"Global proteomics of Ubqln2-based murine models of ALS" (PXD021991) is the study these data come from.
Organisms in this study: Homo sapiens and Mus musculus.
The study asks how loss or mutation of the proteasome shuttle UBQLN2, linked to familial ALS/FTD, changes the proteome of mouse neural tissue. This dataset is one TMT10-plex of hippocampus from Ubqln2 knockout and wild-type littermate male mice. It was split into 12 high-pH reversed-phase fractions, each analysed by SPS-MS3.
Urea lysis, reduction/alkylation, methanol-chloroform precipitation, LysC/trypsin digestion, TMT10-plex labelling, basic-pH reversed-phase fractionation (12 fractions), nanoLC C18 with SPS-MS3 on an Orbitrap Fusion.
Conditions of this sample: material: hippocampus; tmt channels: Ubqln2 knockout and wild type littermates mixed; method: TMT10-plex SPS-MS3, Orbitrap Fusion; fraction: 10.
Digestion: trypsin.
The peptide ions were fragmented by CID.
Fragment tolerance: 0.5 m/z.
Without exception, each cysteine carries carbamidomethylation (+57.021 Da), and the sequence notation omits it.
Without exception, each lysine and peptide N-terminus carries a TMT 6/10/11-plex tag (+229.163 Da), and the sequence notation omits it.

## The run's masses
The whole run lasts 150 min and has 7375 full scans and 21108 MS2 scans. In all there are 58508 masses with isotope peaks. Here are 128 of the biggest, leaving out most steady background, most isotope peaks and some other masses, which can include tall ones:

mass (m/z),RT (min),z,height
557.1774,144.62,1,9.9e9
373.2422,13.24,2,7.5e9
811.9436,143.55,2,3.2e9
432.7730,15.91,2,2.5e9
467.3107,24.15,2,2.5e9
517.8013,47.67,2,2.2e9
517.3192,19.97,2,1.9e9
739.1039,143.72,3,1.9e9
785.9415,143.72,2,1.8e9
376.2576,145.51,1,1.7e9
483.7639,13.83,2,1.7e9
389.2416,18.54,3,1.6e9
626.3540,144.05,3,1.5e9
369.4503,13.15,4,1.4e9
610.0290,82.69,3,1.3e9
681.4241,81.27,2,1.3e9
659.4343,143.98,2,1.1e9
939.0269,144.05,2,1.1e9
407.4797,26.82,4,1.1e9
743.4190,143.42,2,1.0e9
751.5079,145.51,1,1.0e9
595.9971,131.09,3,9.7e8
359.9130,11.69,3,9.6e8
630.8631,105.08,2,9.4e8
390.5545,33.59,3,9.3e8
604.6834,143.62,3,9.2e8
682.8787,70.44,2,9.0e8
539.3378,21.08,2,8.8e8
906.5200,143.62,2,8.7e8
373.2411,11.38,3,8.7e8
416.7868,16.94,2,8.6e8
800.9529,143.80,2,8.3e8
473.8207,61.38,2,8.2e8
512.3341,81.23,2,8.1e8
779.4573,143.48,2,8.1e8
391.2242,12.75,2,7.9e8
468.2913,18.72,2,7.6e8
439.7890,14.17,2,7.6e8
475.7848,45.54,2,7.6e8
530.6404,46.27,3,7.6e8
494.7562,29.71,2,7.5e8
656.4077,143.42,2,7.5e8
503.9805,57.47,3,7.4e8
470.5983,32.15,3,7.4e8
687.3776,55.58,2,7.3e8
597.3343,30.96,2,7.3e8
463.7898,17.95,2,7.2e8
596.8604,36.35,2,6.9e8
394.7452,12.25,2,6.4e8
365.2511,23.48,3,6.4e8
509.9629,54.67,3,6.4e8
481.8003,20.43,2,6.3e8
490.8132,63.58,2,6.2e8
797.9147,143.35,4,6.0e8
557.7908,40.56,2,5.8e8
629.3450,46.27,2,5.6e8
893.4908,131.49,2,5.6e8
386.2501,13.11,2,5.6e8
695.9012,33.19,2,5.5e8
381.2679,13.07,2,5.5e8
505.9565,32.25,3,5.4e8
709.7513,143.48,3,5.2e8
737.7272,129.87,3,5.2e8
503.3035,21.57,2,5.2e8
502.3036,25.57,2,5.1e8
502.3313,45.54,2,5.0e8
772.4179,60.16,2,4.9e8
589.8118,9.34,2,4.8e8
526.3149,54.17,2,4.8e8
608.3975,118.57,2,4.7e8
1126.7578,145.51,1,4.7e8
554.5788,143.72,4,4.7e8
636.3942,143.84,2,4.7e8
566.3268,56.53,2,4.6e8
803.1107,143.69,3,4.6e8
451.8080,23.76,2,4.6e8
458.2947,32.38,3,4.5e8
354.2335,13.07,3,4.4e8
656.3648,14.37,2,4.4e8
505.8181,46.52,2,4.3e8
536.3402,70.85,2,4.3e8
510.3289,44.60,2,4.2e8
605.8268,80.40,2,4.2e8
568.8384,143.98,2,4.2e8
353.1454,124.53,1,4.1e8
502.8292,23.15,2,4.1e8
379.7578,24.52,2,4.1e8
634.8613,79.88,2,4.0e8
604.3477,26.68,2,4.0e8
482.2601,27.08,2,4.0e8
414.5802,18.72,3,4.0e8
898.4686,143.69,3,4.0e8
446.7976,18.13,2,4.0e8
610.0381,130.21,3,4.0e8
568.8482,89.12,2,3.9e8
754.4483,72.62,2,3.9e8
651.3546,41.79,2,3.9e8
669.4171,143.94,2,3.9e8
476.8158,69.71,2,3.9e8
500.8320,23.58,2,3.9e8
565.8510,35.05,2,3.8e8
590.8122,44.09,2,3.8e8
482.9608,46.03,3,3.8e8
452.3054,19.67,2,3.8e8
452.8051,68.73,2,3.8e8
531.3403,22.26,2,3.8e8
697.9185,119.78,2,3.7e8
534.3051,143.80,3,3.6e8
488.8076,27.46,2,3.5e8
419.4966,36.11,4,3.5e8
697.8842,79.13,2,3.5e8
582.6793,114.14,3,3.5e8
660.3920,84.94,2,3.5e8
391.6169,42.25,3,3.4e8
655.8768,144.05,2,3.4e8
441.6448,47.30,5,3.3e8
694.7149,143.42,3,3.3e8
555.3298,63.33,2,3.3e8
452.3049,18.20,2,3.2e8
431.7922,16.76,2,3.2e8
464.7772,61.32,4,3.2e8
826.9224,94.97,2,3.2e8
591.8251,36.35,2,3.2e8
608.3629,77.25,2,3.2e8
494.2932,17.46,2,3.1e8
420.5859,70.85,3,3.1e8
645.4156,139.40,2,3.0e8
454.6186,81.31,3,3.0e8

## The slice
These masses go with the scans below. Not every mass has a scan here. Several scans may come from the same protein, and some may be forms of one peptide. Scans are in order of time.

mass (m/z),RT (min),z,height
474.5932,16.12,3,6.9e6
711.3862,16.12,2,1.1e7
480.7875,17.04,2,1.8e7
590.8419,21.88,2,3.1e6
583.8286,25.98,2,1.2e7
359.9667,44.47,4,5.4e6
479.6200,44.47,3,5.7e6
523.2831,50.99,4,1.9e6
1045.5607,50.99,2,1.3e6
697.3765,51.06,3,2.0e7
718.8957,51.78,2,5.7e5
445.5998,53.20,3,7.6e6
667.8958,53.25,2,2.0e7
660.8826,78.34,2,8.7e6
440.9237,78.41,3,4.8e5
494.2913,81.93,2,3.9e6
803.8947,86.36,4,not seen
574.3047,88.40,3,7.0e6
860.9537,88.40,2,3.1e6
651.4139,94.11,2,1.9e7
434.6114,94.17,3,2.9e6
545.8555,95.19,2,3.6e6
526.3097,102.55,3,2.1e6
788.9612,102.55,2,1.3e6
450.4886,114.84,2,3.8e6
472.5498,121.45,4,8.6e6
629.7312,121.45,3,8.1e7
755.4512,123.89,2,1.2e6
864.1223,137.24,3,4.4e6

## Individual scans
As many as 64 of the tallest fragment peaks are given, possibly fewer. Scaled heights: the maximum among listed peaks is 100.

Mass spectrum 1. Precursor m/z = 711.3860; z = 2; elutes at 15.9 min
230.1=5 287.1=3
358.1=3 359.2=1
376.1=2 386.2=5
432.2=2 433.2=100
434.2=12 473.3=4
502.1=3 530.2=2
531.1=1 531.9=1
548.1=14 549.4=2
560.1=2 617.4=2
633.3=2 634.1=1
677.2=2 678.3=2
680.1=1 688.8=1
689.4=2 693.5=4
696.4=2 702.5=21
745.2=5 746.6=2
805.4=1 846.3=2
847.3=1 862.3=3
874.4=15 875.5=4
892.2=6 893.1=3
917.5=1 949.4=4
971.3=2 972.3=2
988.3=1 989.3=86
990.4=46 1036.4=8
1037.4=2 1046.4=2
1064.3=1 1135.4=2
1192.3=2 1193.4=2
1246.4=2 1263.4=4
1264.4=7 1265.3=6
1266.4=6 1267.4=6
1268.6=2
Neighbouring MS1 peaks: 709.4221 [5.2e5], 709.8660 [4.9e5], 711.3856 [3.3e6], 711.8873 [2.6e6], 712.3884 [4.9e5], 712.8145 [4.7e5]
Rank 1: QDSGAGETAK - 99%
From: Apolipoprotein B receptor (APOBR, Q0VD83, Homo sapiens)
Marked peaks:
358.1,b1
376.1,y1
473.3,b2
548.1,y3
560.1,b3
677.2,y4
702.5,precursor-H2O++
745.2,b6
862.3,y7
874.4,b7
875.5,b7 iso1
949.4,y8

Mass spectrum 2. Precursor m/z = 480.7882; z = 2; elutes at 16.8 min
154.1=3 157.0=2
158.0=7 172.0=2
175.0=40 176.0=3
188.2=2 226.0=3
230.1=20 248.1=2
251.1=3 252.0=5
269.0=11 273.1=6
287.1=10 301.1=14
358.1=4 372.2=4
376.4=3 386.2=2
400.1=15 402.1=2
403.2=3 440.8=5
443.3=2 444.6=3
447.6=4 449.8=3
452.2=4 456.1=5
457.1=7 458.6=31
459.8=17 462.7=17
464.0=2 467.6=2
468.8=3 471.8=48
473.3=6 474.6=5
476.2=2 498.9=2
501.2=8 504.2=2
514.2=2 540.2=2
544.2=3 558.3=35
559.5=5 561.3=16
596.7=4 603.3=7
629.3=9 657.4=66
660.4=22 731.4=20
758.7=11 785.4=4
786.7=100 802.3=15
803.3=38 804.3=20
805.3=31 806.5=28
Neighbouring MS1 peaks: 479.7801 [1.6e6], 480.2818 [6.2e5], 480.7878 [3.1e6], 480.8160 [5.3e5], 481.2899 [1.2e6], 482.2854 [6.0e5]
Rank 1: AVTGVER - 98%
From: Gamma-aminobutyric acid receptor subunit beta-3 (Gabrb3, P63080)
Marked peaks:
157.0,y1-H2O
158.0,y1-NH3
175.0,y1
273.1,a1
287.1,y2-NH3
301.1,b1
372.2,a2
386.2,y3-NH3
400.1,b2
403.2,y3
471.8,precursor-H2O++
473.3,a3
501.2,b3
540.2,b4-H2O
544.2,y5-NH3
558.3,b4
561.3,y5
629.3,a5
657.4,b5
660.4,y6

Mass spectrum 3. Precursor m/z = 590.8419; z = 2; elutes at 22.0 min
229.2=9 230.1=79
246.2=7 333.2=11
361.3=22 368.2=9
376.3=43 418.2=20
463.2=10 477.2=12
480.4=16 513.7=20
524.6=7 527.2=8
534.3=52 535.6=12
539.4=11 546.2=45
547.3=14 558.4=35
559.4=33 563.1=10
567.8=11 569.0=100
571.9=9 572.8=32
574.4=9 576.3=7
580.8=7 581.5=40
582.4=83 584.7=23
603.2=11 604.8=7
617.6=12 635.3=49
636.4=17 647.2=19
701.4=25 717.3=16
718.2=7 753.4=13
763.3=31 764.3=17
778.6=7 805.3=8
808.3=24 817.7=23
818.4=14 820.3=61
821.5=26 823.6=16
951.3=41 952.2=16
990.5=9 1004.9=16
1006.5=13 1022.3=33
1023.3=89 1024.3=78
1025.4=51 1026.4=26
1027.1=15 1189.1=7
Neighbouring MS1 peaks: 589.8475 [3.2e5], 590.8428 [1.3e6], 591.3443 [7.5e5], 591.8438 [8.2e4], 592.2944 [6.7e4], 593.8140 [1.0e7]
Rank 1: MGQTGTK - 99%
From: Cell division cycle protein 27 homolog (Cdc27, A2A6Q5)
Marked peaks:
333.2,a1
361.3,b1
376.3,y1
418.2,b2
477.2,y2
534.3,y3
546.2,b3
547.3,b3 iso1
581.5,precursor-H2O++
635.3,y4
636.4,y4 iso1
647.2,b4
763.3,y5
764.3,y5 iso1
805.3,b6
820.3,y6

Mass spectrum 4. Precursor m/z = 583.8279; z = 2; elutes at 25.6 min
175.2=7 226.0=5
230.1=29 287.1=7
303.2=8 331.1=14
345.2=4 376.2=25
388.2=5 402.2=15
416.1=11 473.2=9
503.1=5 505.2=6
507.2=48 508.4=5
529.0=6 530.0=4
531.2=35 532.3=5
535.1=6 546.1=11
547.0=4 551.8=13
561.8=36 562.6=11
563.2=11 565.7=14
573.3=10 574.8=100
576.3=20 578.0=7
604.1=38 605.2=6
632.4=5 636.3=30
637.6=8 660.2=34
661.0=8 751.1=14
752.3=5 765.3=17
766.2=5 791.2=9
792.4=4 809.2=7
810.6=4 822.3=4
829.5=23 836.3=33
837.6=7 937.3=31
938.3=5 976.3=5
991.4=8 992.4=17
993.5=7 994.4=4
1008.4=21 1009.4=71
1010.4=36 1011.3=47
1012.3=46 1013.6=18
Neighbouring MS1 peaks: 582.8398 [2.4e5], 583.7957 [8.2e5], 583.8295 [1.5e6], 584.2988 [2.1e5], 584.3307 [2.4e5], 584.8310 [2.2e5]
Rank 1: GYGEVTRR - 85%
From: Mitochondrial import inner membrane translocase subunit Tim21 (TIMM21, Q9BVV7, Homo sapiens)
Marked peaks:
287.1,b1
331.1,y2
507.2,b3
531.2,y4
532.3,y4 iso1
574.8,precursor-H2O++
636.3,b4
660.2,y5
661.0,y5 iso1
836.3,b6
992.4,b7
993.5,b7 iso1

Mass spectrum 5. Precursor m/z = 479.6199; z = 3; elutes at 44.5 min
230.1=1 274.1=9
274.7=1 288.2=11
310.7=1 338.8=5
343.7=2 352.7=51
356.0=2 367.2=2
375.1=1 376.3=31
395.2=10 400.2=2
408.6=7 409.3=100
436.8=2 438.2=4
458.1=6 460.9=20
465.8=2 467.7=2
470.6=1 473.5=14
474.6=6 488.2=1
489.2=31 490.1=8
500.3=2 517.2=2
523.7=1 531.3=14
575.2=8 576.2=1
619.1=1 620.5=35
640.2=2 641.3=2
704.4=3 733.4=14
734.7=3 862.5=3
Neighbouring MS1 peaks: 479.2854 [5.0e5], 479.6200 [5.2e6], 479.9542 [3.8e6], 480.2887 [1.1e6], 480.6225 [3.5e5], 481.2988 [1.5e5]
Rank 1: HAHELMLK - 95% or HAHEIMLK - 5%
From: Syntaxin-binding protein 5-like (Stxbp5l, Q5DQR4) (or a close relative)
Marked peaks (top candidate):
288.2,b3++
352.7,b4++
376.3,y1
400.2,b5-H2O++
409.3,b5++
438.2,b2
473.5,precursor-H2O+++
489.2,y2
490.1,y2 iso1
531.3,b7++
575.2,b3
576.2,b3 iso1
620.5,y3
704.4,b4
733.4,y4
862.5,y5

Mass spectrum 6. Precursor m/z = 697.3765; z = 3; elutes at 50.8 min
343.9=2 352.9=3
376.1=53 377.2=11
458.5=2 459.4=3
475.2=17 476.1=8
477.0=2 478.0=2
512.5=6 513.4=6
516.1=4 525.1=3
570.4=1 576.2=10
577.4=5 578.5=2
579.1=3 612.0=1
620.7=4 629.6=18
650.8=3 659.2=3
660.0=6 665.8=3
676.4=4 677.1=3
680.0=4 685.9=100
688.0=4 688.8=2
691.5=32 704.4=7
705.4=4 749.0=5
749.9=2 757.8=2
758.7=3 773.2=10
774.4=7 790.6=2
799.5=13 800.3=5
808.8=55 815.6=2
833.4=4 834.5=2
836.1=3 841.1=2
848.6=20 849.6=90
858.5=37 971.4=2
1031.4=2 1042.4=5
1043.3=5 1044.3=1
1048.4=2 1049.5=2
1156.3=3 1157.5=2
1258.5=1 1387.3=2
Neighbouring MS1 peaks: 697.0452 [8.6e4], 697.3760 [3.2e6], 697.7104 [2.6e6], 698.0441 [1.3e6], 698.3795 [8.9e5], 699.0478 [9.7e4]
Rank 1: VENSNPTANTEQTVK - 99%
From: Leucine-rich repeat-containing protein 7 (Lrrc7, Q80TE7)
Marked peaks:
376.1,y1
377.2,y1 iso1
475.2,y2
476.1,y2 iso1
576.2,y3
577.4,y3 iso1
629.6,b10++
691.5,precursor-H2O+++
704.4,y4
705.4,y4 iso1
757.8,b12++
773.2,b5
799.5,b13-H2O++
808.8,b13++
833.4,y5
834.5,y5 iso1
848.6,b14-H2O++
971.4,b7
1042.4,b8
1048.4,y7
1156.3,b9
1157.5,b9 iso1

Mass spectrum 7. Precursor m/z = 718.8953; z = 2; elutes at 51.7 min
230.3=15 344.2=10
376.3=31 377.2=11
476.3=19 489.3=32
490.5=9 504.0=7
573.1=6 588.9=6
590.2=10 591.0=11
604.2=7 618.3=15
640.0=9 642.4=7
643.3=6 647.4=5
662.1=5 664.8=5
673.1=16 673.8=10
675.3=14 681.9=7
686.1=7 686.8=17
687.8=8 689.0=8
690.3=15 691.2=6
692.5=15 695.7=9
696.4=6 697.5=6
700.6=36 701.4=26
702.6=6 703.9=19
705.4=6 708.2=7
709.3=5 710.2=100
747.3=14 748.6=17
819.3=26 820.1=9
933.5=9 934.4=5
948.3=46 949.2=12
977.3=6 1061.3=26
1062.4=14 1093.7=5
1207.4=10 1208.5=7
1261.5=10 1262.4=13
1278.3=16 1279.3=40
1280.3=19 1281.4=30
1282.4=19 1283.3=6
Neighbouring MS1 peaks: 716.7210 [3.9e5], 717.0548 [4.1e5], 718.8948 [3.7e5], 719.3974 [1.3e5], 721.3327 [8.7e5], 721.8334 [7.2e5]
Rank 1: NCSVEEIK - 99%
From: Caspase activity and apoptosis inhibitor 1 (Caap1, Q8VDY9)
Marked peaks:
344.2,b1
376.3,y1
377.2,y1 iso1
489.3,y2
573.1,b3-H2O
618.3,y3
690.3,b4
691.2,b4 iso1
710.2,precursor-H2O++
747.3,y4
819.3,b5
820.1,b5 iso1
933.5,y6
934.4,y6 iso1
948.3,b6
949.2,b6 iso1
1061.3,b7
1062.4,b7 iso1

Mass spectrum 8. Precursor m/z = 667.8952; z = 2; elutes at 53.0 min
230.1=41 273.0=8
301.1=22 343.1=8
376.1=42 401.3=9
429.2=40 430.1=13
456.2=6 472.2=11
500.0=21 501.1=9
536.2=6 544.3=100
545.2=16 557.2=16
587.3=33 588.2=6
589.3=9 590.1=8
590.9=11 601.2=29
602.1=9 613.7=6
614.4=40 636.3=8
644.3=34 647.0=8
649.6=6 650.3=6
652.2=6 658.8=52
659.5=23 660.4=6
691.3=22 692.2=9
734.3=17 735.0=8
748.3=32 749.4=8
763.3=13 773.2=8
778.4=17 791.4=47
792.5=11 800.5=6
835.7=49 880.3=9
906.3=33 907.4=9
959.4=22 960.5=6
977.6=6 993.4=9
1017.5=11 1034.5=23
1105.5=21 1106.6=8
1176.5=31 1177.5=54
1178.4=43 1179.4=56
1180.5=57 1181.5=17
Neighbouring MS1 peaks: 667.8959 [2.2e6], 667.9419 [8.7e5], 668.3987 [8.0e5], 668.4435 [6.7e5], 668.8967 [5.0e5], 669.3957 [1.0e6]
Rank 1: AQAGSFPAK - 99%
From: Leucine-rich repeat-containing protein 7 (Lrrc7, Q80TE7)
Marked peaks:
273.0,a1
301.1,b1
376.1,y1
401.3,a2
429.2,b2
430.1,b2 iso1
472.2,a3
544.3,y3
545.2,y3 iso1
557.2,b4
644.3,b5
658.8,precursor-H2O++
691.3,y4
692.2,y4 iso1
763.3,a6
778.4,y5
791.4,b6
792.5,b6 iso1
906.3,y7
907.4,y7 iso1
959.4,b8
960.5,b8 iso1
1017.5,y8-NH3
1034.5,y8

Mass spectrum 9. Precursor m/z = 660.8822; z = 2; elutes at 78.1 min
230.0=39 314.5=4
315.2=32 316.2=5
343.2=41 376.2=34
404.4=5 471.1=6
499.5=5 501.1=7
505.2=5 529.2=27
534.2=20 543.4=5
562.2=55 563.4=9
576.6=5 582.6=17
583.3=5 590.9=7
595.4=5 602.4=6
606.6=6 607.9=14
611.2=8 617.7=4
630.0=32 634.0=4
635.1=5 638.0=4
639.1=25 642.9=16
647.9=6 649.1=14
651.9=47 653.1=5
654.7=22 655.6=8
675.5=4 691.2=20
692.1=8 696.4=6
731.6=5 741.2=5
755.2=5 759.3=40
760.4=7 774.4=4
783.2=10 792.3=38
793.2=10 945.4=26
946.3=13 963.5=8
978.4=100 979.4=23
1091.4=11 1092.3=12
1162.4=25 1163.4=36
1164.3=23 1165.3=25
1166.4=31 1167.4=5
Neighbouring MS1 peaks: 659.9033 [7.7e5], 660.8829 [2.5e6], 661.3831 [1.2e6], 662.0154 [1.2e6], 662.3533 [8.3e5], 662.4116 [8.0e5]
Rank 1: LWTEGEK - 99%
From: Teneurin-2 (Tenm2, Q9WTS5) (or a close relative)
Marked peaks:
315.2,a1
343.2,b1
376.2,y1
501.1,a2
505.2,y2
529.2,b2
562.2,y3
563.4,y3 iso1
651.9,precursor-H2O++
691.2,y4
692.1,y4 iso1
741.2,b4-H2O
759.3,b4
760.4,b4 iso1
774.4,y5-H2O
792.3,y5
793.2,y5 iso1
945.4,b6
946.3,b6 iso1
978.4,y6
979.4,y6 iso1

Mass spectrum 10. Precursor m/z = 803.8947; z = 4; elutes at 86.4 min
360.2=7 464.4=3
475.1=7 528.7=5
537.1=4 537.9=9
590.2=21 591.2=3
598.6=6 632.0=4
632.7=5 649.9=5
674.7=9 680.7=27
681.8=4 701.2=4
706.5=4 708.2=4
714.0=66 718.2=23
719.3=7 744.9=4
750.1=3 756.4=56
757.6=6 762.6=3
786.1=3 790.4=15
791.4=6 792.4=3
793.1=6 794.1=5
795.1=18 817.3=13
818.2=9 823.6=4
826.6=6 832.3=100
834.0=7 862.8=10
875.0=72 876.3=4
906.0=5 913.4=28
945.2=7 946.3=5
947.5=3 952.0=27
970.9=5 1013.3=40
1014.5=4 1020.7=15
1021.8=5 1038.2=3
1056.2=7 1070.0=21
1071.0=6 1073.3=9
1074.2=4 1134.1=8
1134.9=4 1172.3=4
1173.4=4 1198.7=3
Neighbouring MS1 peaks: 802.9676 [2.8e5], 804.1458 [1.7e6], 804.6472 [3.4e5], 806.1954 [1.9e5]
Rank 1: RHCAYEHDIQALSTQVQQVQDDGQR selected as M+1 - 98%
From: Spectrin beta chain (Sptbn2, Q68FG2)
Marked peaks:
360.2,y3
475.1,y4
590.2,y5
591.2,y5 iso1
680.7,b15+++
714.0,b16+++
718.2,y6
719.3,y6 iso1
744.9,y13++
756.4,b17+++
817.3,y7
818.2,y7 iso1
832.3,b19+++
862.8,b12++
875.0,b20+++
906.0,b13++
913.4,b21+++
1013.3,b24+++
1020.7,b15++
1070.0,b16++
1073.3,y9
1074.2,y9 iso1
1134.1,b17++

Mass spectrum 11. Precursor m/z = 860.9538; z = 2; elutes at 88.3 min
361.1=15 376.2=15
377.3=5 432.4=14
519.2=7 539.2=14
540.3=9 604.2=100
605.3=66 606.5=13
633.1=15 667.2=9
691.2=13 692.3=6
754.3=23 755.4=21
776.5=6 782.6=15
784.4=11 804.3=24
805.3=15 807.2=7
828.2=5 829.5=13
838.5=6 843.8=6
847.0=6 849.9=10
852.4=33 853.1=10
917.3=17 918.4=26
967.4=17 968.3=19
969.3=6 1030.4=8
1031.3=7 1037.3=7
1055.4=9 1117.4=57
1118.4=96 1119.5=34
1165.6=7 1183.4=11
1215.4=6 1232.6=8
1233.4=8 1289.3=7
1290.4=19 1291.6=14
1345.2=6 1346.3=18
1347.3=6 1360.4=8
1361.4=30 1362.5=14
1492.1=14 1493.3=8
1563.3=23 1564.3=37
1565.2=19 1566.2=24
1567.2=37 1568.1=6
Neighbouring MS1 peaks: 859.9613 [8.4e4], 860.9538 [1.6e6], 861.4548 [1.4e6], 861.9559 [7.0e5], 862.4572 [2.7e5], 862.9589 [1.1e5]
Rank 1: MAGDSLYSQYK - 99%
From: a variant or close relative of Actin-binding LIM protein 2 (Ablim2, Q8BL65)
Marked peaks:
361.1,b1
376.2,y1
377.3,y1 iso1
432.4,b2
539.2,y2
604.2,b4
667.2,y3
691.2,b5
692.3,b5 iso1
754.3,y4
804.3,b6
805.3,b6 iso1
917.3,y5
967.4,b7
1030.4,y6
1117.4,y7
1165.6,b9-NH3
1232.6,y8

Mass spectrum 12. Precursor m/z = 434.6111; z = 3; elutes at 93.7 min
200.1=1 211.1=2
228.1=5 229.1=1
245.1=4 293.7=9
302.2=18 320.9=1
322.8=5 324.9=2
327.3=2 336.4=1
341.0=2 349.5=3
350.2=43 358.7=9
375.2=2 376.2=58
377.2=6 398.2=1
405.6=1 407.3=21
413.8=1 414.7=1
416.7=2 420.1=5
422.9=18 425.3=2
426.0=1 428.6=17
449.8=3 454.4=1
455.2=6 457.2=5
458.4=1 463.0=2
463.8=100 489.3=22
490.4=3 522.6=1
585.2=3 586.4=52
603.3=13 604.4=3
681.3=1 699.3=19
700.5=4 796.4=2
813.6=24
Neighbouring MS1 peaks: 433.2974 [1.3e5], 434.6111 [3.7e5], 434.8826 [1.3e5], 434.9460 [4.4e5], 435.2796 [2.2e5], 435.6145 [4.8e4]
Rank 1: QVEINLK - 99%
From: Leucine-rich repeat-containing protein 7 (Lrrc7, Q80TE7)
Marked peaks:
245.1,y2++
293.7,b3++
302.2,y3++
350.2,b4++
358.7,y4++
376.2,y1
377.2,y1 iso1
407.3,b5++
428.6,precursor-H2O+++
457.2,b2
463.8,b6++
489.3,y2
490.4,y2 iso1
603.3,y3
604.4,y3 iso1
699.3,b4
700.5,b4 iso1
813.6,b5

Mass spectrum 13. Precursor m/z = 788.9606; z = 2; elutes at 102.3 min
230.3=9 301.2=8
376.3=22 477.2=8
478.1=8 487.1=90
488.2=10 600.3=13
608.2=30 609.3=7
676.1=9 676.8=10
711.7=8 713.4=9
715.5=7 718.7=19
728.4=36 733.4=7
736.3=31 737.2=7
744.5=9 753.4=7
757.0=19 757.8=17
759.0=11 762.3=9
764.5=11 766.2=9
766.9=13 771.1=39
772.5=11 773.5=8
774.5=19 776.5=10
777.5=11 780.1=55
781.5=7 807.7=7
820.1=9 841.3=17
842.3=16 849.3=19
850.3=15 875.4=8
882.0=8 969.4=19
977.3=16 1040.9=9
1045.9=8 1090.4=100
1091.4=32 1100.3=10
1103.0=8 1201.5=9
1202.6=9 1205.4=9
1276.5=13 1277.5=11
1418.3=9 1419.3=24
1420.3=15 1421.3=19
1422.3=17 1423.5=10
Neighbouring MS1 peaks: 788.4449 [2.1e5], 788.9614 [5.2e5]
Rank 1: AADLQIQMTK - 99%
From: Branched-chain-amino-acid aminotransferase, mitochondrial (Bcat2, O35855)
Marked peaks:
477.2,y2
487.1,b3
488.2,b3 iso1
600.3,b4
608.2,y3
609.3,y3 iso1
728.4,b5
736.3,y4
737.2,y4 iso1
780.1,precursor-H2O++
841.3,b6
849.3,y5
969.4,b7
977.3,y6
1090.4,y7
1091.4,y7 iso1
1100.3,b8
1201.5,b9
1205.4,y8
1276.5,y9
1277.5,y9 iso1

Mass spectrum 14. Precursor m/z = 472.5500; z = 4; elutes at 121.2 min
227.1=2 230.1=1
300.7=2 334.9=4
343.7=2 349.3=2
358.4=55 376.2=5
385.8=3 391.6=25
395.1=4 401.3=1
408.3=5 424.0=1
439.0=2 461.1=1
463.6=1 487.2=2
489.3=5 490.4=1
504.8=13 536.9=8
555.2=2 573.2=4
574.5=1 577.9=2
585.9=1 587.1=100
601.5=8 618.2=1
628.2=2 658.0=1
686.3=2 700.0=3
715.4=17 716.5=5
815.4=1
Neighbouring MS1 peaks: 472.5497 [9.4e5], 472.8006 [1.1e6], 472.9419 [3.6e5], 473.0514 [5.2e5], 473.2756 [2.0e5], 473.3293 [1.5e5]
Rank 1: ELTLEKPELK - 99%
From: Spectrin beta chain (Sptbn2, Q68FG2)
Marked peaks:
358.4,y5+++ or y4++
376.2,y1
408.3,b5++
489.3,y2
490.4,y2 iso1
536.9,y5++
573.2,b3
577.9,b6-H2O++
587.1,b6++
601.5,y6++
686.3,b4
715.4,y4
716.5,y4 iso1
815.4,b5

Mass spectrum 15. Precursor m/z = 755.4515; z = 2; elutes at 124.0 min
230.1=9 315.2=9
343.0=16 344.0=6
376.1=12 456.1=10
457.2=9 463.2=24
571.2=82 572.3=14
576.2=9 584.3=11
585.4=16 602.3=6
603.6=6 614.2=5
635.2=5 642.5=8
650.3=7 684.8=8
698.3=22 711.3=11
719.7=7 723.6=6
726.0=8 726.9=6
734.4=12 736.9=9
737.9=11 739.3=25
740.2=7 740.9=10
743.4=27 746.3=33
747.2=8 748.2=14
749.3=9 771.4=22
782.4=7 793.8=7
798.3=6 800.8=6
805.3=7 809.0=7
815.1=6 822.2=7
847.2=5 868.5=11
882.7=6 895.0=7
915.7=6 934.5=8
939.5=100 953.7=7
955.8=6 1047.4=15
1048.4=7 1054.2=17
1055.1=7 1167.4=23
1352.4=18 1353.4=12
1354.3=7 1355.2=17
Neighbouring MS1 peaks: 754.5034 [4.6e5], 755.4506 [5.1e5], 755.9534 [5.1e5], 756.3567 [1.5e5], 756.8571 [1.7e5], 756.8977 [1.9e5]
Rank 1: LLN(+0.98)AEYISK - 99%
From: Actin-binding LIM protein 2 (Ablim2, Q8BL65)
Marked peaks:
315.2,a1
343.0,b1
376.1,y1
456.1,b2
463.2,y2
571.2,b3
572.3,b3 iso1
576.2,y3
584.3,y8++
614.2,a4
642.5,b4
739.3,y4
740.2,y4 iso1
743.4,a5
746.3,precursor-H2O++
771.4,b5
868.5,y5
934.5,b6
939.5,y6
1047.4,b7
1048.4,b7 iso1
1054.2,y7
1055.1,y7 iso1
1167.4,y8

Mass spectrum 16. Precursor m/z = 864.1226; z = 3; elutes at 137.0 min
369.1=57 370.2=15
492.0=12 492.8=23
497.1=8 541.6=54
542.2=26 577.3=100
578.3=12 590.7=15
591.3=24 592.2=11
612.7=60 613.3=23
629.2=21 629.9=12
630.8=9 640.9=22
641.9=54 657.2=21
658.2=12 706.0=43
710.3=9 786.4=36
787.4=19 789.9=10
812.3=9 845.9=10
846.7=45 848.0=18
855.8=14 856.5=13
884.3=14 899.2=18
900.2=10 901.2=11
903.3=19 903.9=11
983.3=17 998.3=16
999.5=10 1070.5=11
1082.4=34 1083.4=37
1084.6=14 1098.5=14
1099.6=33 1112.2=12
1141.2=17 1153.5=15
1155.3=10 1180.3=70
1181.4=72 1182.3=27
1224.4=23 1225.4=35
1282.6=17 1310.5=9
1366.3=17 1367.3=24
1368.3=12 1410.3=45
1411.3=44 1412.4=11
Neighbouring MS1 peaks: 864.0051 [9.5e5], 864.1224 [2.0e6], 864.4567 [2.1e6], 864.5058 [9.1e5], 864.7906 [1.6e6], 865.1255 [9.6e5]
Rank 1: QNPTDVVVAAGEPAILECQPPR - 99%
From: Roundabout homolog 2 (Robo2, Q7TPD3)
Marked peaks:
369.1,y3
370.2,y3 iso1
497.1,y4
577.3,b9++
590.7,y10++
657.2,y5
658.2,y5 iso1
706.0,b12++
710.3,y13-H2O++
786.4,y6
787.4,y6 iso1
789.9,b14++
846.7,b15++
884.3,b6
899.2,y7
900.2,y7 iso1
903.3,y17++ or b16++
983.3,b7
1082.4,b8
1083.4,y9
1084.6,y9 iso1
1153.5,b9
1180.3,y10
1224.4,b10
1366.3,y12

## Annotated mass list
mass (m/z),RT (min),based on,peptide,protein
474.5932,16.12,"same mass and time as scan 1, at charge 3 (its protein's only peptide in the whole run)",QDSGAGETAK,APOBR (rests on one peptide)
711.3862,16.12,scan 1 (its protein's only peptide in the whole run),QDSGAGETAK,APOBR (rests on one peptide)
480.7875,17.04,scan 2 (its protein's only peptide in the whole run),AVTGVER,Gabrb3 (rests on one peptide)
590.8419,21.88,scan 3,MGQTGTK,Cdc27
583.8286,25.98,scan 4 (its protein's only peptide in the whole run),GYGEVTRR,TIMM21 (rests on one peptide)
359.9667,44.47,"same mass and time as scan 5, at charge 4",HAHELMLK,Stxbp5l (or a close relative)
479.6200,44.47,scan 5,HAHELMLK,Stxbp5l (or a close relative)
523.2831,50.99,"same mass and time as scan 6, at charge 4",VENSNPTANTEQTVK,Lrrc7
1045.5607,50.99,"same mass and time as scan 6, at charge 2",VENSNPTANTEQTVK,Lrrc7
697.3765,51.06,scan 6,VENSNPTANTEQTVK,Lrrc7
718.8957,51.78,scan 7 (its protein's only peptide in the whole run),NCSVEEIK,Caap1 (rests on one peptide)
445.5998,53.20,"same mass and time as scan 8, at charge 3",AQAGSFPAK,Lrrc7
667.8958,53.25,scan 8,AQAGSFPAK,Lrrc7
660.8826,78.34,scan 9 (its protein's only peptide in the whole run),LWTEGEK,Tenm2 (or a close relative) (rests on one peptide)
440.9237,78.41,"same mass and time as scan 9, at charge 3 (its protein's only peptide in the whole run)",LWTEGEK,Tenm2 (or a close relative) (rests on one peptide)
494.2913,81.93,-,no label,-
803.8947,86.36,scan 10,RHCAYEHDIQALSTQVQQVQDDGQR selected as M+1,Sptbn2
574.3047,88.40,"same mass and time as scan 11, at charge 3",MAGDSLYSQYK,a variant or close relative of Ablim2
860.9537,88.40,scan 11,MAGDSLYSQYK,a variant or close relative of Ablim2
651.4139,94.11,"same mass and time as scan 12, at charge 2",QVEINLK,Lrrc7
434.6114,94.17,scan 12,QVEINLK,Lrrc7
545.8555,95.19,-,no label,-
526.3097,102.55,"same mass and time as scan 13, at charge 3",AADLQIQMTK,Bcat2
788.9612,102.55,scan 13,AADLQIQMTK,Bcat2
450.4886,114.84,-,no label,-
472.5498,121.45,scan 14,ELTLEKPELK,Sptbn2
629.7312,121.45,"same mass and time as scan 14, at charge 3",ELTLEKPELK,Sptbn2
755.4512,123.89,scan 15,LLN(+0.98)AEYISK,Ablim2
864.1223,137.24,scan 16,QNPTDVVVAAGEPAILECQPPR,Robo2

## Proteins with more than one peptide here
- Scans 6, 8 and 12: 3 peptides of Leucine-rich repeat-containing protein 7 (Lrrc7, Q80TE7). These scans cover residues 560-566, 596-610 and 1184-1192 of its 1490 residues.
- Scans 10 and 14: 2 peptides of Spectrin beta chain (Sptbn2, Q68FG2). These scans cover residues 1342-1351 and 1841-1865 of its 2388 residues.
- Scans 11 and 15: 2 peptides of Actin-binding LIM protein 2 (Ablim2, Q8BL65) or of its close relatives.